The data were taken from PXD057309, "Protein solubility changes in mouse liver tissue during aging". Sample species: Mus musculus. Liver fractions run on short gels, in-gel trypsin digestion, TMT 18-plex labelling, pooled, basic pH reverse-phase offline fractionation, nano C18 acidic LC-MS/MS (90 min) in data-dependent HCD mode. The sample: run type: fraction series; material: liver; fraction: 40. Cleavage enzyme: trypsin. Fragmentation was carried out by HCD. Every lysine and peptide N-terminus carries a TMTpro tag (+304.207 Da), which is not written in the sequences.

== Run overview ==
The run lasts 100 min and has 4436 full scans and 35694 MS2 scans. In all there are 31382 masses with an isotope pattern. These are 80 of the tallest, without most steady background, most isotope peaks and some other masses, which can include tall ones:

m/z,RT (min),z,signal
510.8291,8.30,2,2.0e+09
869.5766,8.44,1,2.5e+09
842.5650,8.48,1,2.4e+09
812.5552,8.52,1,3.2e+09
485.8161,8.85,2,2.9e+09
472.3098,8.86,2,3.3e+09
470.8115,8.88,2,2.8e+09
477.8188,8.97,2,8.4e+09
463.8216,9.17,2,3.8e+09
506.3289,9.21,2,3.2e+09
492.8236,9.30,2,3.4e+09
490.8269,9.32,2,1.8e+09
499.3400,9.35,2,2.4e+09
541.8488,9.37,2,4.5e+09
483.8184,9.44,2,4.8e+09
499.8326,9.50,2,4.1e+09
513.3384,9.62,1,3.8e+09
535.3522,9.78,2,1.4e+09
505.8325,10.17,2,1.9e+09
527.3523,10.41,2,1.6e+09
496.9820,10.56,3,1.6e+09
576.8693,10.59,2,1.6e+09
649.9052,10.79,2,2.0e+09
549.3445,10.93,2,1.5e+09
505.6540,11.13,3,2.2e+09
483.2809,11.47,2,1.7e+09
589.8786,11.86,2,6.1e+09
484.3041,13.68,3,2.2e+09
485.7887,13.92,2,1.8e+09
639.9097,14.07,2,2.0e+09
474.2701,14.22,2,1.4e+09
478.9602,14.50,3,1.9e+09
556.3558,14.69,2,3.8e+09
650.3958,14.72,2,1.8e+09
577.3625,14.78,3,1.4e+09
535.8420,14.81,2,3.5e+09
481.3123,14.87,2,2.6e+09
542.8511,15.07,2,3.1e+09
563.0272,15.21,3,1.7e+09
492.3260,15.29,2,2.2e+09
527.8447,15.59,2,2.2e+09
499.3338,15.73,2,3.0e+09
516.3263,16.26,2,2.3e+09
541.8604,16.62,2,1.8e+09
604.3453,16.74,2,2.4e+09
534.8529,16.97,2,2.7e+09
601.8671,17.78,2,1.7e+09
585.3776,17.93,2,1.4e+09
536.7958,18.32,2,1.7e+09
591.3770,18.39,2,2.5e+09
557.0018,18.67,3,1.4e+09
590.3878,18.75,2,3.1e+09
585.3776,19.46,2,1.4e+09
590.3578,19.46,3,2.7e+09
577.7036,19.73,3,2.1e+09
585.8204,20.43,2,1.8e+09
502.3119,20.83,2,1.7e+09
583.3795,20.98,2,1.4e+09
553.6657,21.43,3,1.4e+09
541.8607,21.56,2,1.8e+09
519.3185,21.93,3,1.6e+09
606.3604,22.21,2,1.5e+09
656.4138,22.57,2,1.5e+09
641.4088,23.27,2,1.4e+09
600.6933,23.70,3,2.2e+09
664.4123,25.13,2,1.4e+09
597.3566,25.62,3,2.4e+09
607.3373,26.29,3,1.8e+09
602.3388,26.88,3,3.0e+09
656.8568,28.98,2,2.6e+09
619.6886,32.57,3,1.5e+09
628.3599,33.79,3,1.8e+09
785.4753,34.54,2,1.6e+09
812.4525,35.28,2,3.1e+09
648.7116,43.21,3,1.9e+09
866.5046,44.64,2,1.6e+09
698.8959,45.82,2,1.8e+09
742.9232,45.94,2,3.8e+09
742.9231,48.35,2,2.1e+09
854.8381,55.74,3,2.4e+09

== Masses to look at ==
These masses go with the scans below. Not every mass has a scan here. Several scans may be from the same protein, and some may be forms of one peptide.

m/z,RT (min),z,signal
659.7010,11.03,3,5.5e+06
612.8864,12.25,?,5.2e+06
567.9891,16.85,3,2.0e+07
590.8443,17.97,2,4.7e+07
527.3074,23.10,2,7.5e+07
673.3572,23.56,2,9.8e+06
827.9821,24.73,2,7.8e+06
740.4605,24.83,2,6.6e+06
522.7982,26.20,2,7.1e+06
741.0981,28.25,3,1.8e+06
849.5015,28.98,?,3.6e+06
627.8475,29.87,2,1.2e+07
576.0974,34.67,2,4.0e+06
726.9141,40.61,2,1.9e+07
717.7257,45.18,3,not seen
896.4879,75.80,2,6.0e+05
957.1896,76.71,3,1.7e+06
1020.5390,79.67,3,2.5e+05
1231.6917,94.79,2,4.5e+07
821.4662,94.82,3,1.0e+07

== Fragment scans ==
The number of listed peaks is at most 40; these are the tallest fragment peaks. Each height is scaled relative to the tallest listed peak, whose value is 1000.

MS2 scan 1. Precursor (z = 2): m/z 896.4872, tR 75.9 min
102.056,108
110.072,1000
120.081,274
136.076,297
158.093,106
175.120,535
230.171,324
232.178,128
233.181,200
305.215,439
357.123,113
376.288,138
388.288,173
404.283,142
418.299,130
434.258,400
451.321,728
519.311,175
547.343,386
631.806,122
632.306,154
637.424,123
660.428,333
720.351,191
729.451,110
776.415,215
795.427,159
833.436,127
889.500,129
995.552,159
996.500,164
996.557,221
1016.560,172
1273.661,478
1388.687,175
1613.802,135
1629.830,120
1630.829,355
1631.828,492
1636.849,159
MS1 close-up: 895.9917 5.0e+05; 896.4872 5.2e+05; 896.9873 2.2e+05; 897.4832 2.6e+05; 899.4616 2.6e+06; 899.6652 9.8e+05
Likeliest peptide: VDQEIMNIIQER
Certainty: 90%
Protein: NADH dehydrogenase [ubiquinone] 1 beta subcomplex subunit 10 (Ndufb10, Q9DCS9)
Annotated peaks: 175.120 (y1), 1016.560 (y8), 1273.661 (y10), 1388.687 (y11), 404.283 (b1), 519.311 (b2), 776.415 (b4), 889.500 (b5), 158.093 (y1-17), 376.288 (a1), 102.056 (immonium E), 305.215 (whole tag)

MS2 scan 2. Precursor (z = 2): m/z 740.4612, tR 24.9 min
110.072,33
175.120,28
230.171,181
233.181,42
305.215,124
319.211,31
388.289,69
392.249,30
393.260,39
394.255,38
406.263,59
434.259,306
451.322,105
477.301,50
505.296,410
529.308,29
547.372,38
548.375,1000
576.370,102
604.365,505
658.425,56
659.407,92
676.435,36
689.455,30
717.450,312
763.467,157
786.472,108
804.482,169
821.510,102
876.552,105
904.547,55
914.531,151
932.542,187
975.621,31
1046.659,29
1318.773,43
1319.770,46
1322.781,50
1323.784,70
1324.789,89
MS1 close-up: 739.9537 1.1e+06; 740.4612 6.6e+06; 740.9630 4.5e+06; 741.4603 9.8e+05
Likeliest peptide: EAVLSQPK
Certainty: 99%
Protein: Speckle targeted PIP5K1A-regulated poly(A) polymerase (Tut1, Q8R3F9)
Annotated peaks: 451.322 (y1), 548.375 (y2), 676.435 (y3), 763.467 (y4), 876.552 (y5), 975.621 (y6), 1046.659 (y7), 434.259 (b1), 505.296 (b2), 604.365 (b3), 717.450 (b4), 804.482 (b5), 932.542 (b6), 658.425 (y3-18), 659.407 (y3-17), 786.472 (b5-18), 914.531 (b6-18), 406.263 (a1), 477.301 (a2), 576.370 (a3), 689.455 (a4), 904.547 (a6), 305.215 (whole tag)

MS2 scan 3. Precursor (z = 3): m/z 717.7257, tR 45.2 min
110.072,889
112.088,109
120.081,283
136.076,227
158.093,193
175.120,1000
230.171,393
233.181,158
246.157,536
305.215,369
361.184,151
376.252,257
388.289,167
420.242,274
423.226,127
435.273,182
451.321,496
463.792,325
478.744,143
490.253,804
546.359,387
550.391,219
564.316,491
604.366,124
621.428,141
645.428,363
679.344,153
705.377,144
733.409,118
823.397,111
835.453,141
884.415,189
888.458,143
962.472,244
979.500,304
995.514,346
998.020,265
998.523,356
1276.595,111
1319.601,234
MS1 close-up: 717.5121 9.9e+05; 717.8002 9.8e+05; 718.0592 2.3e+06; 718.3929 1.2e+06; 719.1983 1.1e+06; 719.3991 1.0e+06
Likeliest peptide: ALGVAVGGGADGSRDELFR
Certainty: 99%
Protein: Syntaxin-18 (Stx18, Q8VDS8)
Annotated peaks: 175.120 (y1), 435.273 (y3), 564.316 (y4), 679.344 (y5), 835.453 (y6), 979.500 (y8), 490.253 (y8^2), 888.458 (y18^2), 376.252 (b1), 546.359 (b3), 645.428 (b4), 158.093 (y1-17), 962.472 (y8-17), 1319.601 (y13-17), 823.397 (y17-17^2), 112.088 (immonium R-17), 120.081 (immonium F), 305.215 (whole tag)

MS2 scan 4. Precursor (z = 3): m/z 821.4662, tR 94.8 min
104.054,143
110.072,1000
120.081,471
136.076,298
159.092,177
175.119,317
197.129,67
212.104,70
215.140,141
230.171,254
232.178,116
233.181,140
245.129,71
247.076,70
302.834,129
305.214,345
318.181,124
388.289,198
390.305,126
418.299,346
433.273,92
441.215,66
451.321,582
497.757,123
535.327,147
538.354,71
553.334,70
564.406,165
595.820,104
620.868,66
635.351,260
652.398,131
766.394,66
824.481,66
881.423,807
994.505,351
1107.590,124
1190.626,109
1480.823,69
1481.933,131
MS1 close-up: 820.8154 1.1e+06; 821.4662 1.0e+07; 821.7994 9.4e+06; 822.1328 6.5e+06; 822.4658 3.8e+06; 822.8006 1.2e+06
Likeliest peptide: QAMMDIITLFGLTANSK
Certainty: 99%
Protein: Carnitine O-palmitoyltransferase 1, liver isoform (Cpt1a, P97742)
Annotated peaks: 451.321 (y1), 538.354 (y2), 652.398 (y3), 824.481 (y5), 433.273 (b1), 635.351 (b3), 766.394 (b4), 881.423 (b5), 994.505 (b6), 1107.590 (b7), 1190.626 (b8-18), 318.181 (int LFG), 104.054 (immonium M), 120.081 (immonium F), 305.214 (whole tag)

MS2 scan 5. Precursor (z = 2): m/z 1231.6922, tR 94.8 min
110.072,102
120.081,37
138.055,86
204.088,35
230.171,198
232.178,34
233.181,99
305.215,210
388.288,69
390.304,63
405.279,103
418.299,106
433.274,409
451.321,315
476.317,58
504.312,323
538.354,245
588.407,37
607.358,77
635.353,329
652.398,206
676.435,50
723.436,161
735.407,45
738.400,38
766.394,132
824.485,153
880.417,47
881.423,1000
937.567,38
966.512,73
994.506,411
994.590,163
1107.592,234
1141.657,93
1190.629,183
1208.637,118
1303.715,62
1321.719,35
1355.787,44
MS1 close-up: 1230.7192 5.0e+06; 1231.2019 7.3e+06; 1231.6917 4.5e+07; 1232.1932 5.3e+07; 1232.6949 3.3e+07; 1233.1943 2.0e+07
The same neutral mass as scan 4, at another charge and at about the same time. Recurring here: scan 4's b4, b5, b6, b7, y1, y2, y3 and y5.
Likeliest peptide: QAMMDIITLFGLTANSK
Certainty: 99%
Protein: Carnitine O-palmitoyltransferase 1, liver isoform (Cpt1a, P97742)
Annotated peaks: 451.321 (y1), 538.354 (y2), 652.398 (y3), 723.436 (y4), 824.485 (y5), 937.567 (y6), 994.590 (y7), 1141.657 (y8), 1355.787 (y10), 433.274 (b1), 504.312 (b2), 635.353 (b3), 766.394 (b4), 881.423 (b5), 994.506 (b6), 1107.592 (b7), 1208.637 (b8), 1321.719 (b9), 1190.629 (b8-18), 1303.715 (b9-18), 405.279 (a1), 476.317 (a2), 607.358 (a3), 738.400 (a4), 966.512 (a6), 120.081 (immonium F), 305.215 (whole tag)

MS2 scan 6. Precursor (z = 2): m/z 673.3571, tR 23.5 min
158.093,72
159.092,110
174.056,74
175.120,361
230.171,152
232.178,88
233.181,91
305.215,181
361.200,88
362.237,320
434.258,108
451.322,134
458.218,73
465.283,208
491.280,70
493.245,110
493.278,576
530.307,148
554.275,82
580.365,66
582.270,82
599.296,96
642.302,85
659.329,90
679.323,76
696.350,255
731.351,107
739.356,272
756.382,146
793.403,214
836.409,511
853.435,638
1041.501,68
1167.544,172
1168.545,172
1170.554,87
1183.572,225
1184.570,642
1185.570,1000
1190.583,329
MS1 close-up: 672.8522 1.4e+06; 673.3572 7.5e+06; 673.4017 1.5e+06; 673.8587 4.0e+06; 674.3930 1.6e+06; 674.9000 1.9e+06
Likeliest peptide: GMPPPSNWR
Certainty: 99%
Protein: Catenin delta-1 (Ctnnd1, P30999)
Annotated peaks: 175.120 (y1), 361.200 (y2), 659.329 (y5), 756.382 (y6), 853.435 (y7), 362.237 (b1), 493.278 (b2), 158.093 (y1-17), 458.218 (y3-17), 642.302 (y5-17), 739.356 (y6-17), 836.409 (y7-17), 465.283 (a2), 493.245 (int PPPSN), 582.270 (int PPSNW), 679.323 (int PPPSNW), 159.092 (immonium W), 305.215 (whole tag)

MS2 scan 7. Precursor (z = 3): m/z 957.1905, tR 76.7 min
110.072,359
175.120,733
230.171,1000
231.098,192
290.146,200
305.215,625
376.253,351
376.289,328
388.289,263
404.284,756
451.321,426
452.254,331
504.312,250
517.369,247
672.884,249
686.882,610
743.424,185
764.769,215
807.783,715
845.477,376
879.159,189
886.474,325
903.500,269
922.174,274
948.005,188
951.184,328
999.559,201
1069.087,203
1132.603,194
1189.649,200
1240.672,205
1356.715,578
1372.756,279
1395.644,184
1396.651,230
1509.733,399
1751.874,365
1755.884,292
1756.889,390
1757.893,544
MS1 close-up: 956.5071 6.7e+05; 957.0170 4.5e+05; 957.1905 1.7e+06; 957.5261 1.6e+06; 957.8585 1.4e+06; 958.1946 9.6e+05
Likeliest peptide: AGAAGRDLLNELGSTKEELTES
Certainty: 90%
Protein: WD repeat-containing protein 11 (Wdr11, Q8K1X1)
Annotated peaks: 1240.672 (y8), 376.253 (b1), 504.312 (b3), 903.500 (b7), 452.254 (b7^2), 1372.756 (b11), 686.882 (b11^2), 743.424 (b12^2), 886.474 (b7-17), 999.559 (b8-17), 951.184 (p-18^3), 305.215 (whole tag)

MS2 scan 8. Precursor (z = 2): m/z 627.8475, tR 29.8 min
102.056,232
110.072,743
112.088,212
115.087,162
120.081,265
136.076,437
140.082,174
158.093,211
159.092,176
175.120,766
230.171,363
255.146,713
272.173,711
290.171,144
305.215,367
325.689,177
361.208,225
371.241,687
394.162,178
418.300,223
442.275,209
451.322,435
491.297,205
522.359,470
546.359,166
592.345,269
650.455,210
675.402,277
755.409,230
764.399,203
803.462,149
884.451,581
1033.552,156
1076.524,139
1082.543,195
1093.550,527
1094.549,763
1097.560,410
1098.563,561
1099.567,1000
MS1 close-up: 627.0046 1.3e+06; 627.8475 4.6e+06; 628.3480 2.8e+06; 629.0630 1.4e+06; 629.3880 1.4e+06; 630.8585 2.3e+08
Likeliest peptide: WTYEVPR
Certainty: 99%
Protein: UDP-glucuronosyltransferase (Ugt2b36, Q3UEP4)
Annotated peaks: 175.120 (y1), 272.173 (y2), 371.241 (y3), 764.399 (y6), 491.297 (b1), 592.345 (b2), 755.409 (b3), 884.451 (b4), 158.093 (y1-17), 255.146 (y2-17), 394.162 (int TYE), 102.056 (immonium E), 112.088 (immonium R-17), 136.076 (immonium Y), 159.092 (immonium W), 305.215 (whole tag)

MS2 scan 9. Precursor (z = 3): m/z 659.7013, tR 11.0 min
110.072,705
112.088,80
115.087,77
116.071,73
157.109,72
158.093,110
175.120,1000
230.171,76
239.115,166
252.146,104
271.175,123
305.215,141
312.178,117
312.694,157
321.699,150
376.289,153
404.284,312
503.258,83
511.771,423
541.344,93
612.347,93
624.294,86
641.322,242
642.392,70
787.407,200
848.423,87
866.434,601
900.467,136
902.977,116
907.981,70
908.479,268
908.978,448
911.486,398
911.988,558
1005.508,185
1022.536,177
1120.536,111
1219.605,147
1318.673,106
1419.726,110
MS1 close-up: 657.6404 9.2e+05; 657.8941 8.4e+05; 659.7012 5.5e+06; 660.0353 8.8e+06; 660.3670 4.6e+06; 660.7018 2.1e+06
Likeliest peptide: VHTVVDRPQPMTHR
Certainty: 99%
Protein: BAG family molecular chaperone regulator 3 (Bag3, Q9JLV1)
Annotated peaks: 175.120 (y1), 312.178 (y2), 641.322 (y5), 866.434 (y7), 1022.536 (y8), 511.771 (y8^2), 787.407 (y13^2), 404.284 (b1), 541.344 (b2), 271.175 (b2^2), 642.392 (b3), 321.699 (b3^2), 157.109 (y1-18), 158.093 (y1-17), 624.294 (y5-17), 848.423 (y7-18), 1005.508 (y8-17), 503.258 (y8-17^2), 1120.536 (y9-17), 1219.605 (y10-17), 1318.673 (y11-17), 1419.726 (y12-17), 312.694 (b3-18^2), 376.289 (a1), 239.115 (int HT), 110.072 (immonium H), 112.088 (immonium R-17), 305.215 (whole tag)

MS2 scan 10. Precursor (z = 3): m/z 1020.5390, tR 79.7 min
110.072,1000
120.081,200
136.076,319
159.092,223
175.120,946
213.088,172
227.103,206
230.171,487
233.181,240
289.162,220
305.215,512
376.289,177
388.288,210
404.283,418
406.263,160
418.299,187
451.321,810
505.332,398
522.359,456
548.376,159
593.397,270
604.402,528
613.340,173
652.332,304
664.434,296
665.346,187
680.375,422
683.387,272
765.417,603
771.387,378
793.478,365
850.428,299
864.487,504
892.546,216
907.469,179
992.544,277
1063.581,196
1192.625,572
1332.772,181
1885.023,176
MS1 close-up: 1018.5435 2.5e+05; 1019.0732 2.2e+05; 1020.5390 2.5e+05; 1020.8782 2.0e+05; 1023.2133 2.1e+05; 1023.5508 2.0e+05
Likeliest peptide: SMELVQAEHPDWPETLVEAAAK
Certainty: 99%
Protein: Hyaluronidase-1 (Hyal1, Q91ZJ9)
Annotated peaks: 451.321 (y1), 522.359 (y2), 593.397 (y3), 664.434 (y4), 793.478 (y5), 892.546 (y6), 1332.772 (y10), 652.332 (b3), 765.417 (b4), 864.487 (b5), 992.544 (b6), 1063.581 (b7), 1192.625 (b8), 665.346 (b9^2), 771.387 (b11^2), 505.332 (y2-17), 213.088 (int PD), 227.103 (int PE), 110.072 (immonium H), 159.092 (immonium W), 305.215 (whole tag)

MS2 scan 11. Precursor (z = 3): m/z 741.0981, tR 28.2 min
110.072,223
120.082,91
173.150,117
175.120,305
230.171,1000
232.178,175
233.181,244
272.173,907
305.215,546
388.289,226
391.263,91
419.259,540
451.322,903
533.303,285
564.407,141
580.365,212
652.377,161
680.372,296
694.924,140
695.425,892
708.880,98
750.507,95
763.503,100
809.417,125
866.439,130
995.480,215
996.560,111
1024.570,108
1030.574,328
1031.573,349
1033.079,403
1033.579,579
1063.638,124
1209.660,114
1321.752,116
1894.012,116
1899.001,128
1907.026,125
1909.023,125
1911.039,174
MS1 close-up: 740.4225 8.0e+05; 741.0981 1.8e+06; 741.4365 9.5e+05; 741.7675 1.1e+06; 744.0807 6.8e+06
Likeliest peptide: NNFEGEITKEK
Certainty: 99%
Protein: Protein disulfide-isomerase (P4hb, P09103)
Annotated peaks: 451.322 (y1), 580.365 (y2), 419.259 (b1), 533.303 (b2), 680.372 (b3), 809.417 (b4), 866.439 (b5), 995.480 (b6), 391.263 (a1), 652.377 (a3), 120.082 (immonium F), 305.215 (whole tag)

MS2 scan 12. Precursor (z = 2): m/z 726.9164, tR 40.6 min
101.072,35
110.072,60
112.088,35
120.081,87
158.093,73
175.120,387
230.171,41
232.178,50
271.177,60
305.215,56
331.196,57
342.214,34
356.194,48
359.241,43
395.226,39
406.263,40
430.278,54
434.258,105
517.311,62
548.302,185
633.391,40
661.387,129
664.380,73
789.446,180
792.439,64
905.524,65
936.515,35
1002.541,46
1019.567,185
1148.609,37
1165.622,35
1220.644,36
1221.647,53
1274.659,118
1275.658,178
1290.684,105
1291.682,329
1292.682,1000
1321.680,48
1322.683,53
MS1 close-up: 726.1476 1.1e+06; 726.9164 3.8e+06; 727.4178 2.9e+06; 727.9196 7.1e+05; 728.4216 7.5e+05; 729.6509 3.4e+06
Likeliest peptide: ENLQFSAALR
Certainty: 99%
Protein: Broad substrate specificity ATP-binding cassette transporter ABCG2 (Abcg2, Q7TMS5)
Annotated peaks: 175.120 (y1), 359.241 (y3), 430.278 (y4), 517.311 (y5), 664.380 (y6), 792.439 (y7), 905.524 (y8), 1019.567 (y9), 434.258 (b1), 548.302 (b2), 661.387 (b3), 789.446 (b4), 936.515 (b5), 1165.622 (b8), 158.093 (y1-17), 271.177 (y2-17), 342.214 (y3-17), 1002.541 (y9-17), 406.263 (a1), 633.391 (a3), 356.194 (int NLQ), 101.072 (immonium Q), 112.088 (immonium R-17), 120.081 (immonium F), 305.215 (whole tag)

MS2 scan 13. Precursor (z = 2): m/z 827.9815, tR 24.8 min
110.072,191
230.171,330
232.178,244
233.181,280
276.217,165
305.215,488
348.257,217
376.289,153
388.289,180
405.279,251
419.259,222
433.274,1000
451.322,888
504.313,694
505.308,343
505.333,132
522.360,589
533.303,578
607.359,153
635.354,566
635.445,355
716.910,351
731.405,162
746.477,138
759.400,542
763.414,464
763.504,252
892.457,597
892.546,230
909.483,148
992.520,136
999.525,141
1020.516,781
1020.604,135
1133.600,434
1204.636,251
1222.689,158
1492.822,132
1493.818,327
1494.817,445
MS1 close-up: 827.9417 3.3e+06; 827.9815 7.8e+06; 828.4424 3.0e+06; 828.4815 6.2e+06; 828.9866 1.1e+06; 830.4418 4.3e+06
Likeliest peptide: QAMQEQLAK
Certainty: 99%
Protein: U3 small nucleolar RNA-associated protein 14 homolog A (Utp14a, Q640M1)
Annotated peaks: 451.322 (y1), 522.360 (y2), 635.445 (y3), 763.504 (y4), 892.546 (y5), 1020.604 (y6), 1222.689 (y8), 433.274 (b1), 504.313 (b2), 635.354 (b3), 763.414 (b4), 892.457 (b5), 1020.516 (b6), 1133.600 (b7), 1204.636 (b8), 505.333 (y2-17), 746.477 (y4-17), 405.279 (a1), 607.359 (a3), 992.520 (a6), 305.215 (whole tag)

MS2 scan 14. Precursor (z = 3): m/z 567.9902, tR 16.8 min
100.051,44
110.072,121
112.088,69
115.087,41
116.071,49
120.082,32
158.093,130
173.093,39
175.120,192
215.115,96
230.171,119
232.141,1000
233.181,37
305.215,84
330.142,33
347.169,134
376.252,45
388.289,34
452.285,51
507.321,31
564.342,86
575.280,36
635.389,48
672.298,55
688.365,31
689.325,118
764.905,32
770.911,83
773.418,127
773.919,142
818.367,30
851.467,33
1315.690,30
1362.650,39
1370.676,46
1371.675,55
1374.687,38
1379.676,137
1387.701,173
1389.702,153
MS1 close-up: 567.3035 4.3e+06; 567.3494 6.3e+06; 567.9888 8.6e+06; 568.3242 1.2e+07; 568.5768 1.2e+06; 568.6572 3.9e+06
Likeliest peptide: FKENVEDGR
Certainty: 99%
Protein: Dimethylaniline monooxygenase [N-oxide-forming] 2 (Fmo2, Q8K2I3)
Annotated peaks: 175.120 (y1), 232.141 (y2), 347.169 (y3), 575.280 (y5), 689.325 (y6), 818.367 (y7), 452.285 (b1), 507.321 (b3^2), 564.342 (b4^2), 158.093 (y1-17), 215.115 (y2-17), 330.142 (y3-17), 672.298 (y6-17), 112.088 (immonium R-17), 120.082 (immonium F), 305.215 (whole tag)

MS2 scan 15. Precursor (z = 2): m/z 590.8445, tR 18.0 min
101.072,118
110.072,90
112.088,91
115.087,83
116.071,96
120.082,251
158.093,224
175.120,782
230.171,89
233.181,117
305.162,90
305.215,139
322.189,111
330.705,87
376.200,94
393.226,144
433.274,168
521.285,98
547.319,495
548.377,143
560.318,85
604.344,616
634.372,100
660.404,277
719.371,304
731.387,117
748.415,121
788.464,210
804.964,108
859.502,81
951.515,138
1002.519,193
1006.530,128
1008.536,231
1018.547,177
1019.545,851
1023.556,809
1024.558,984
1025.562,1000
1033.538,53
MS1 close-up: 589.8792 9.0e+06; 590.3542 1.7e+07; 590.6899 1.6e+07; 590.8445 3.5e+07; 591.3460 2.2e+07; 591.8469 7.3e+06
Likeliest peptide: QNLQAFR
Certainty: 99%
Protein: Antiviral innate immune response receptor RIG-I (Rigi, Q6Q899)
Annotated peaks: 175.120 (y1), 322.189 (y2), 393.226 (y3), 521.285 (y4), 634.372 (y5), 748.415 (y6), 433.274 (b1), 547.319 (b2), 660.404 (b3), 788.464 (b4), 859.502 (b5), 158.093 (y1-17), 305.162 (y2-17), 376.200 (y3-17), 731.387 (y6-17), 101.072 (immonium Q), 112.088 (immonium R-17), 120.082 (immonium F), 305.215 (whole tag)

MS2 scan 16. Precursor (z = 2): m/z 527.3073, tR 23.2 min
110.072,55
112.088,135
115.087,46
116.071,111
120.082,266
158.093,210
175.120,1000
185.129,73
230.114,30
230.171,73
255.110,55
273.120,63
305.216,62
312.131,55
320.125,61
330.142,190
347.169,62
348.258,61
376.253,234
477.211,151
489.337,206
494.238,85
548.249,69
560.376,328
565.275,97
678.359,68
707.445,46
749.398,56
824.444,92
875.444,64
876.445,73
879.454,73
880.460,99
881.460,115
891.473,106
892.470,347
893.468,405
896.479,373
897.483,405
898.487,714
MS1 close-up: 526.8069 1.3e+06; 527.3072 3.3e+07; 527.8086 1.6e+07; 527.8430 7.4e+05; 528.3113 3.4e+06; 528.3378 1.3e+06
Likeliest peptide: ALAFGDR
Certainty: 99%
Protein: Malonate--CoA ligase ACSF3, mitochondrial (Acsf3, Q3URE1)
Annotated peaks: 175.120 (y1), 347.169 (y3), 494.238 (y4), 565.275 (y5), 678.359 (y6), 376.253 (b1), 489.337 (b2), 560.376 (b3), 707.445 (b4), 158.093 (y1-17), 273.120 (y2-17), 330.142 (y3-17), 477.211 (y4-17), 548.249 (y5-17), 348.258 (a1), 185.129 (int LA), 320.125 (int FGD), 112.088 (immonium R-17), 120.082 (immonium F), 305.216 (whole tag)

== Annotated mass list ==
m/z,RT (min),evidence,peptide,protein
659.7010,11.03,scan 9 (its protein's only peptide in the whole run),VHTVVDRPQPMTHR,Bag3 (rests on one peptide)
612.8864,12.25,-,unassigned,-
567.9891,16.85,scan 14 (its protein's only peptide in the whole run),FKENVEDGR,Fmo2 (rests on one peptide)
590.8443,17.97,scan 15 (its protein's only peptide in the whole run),QNLQAFR,Rigi (rests on one peptide)
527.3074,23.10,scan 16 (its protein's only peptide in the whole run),ALAFGDR,Acsf3 (rests on one peptide)
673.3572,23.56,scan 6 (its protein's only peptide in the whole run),GMPPPSNWR,Ctnnd1 (rests on one peptide)
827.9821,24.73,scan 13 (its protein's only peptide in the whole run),QAMQEQLAK,Utp14a (rests on one peptide)
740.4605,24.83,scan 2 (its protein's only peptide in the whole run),EAVLSQPK,Tut1 (rests on one peptide)
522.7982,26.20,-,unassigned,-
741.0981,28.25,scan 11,NNFEGEITKEK,P4hb
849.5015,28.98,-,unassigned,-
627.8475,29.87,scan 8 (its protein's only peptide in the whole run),WTYEVPR,Ugt2b36 (rests on one peptide)
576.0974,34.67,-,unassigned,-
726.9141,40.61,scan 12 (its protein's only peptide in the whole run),ENLQFSAALR,Abcg2 (rests on one peptide)
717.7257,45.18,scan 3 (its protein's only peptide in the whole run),ALGVAVGGGADGSRDELFR,Stx18 (rests on one peptide)
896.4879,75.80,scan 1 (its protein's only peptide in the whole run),VDQEIMNIIQER,Ndufb10 (rests on one peptide)
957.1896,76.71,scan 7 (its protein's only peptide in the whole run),AGAAGRDLLNELGSTKEELTES,Wdr11 (rests on one peptide)
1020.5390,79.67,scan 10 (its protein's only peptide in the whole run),SMELVQAEHPDWPETLVEAAAK,Hyal1 (rests on one peptide)
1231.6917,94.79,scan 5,QAMMDIITLFGLTANSK,Cpt1a
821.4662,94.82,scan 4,QAMMDIITLFGLTANSK,Cpt1a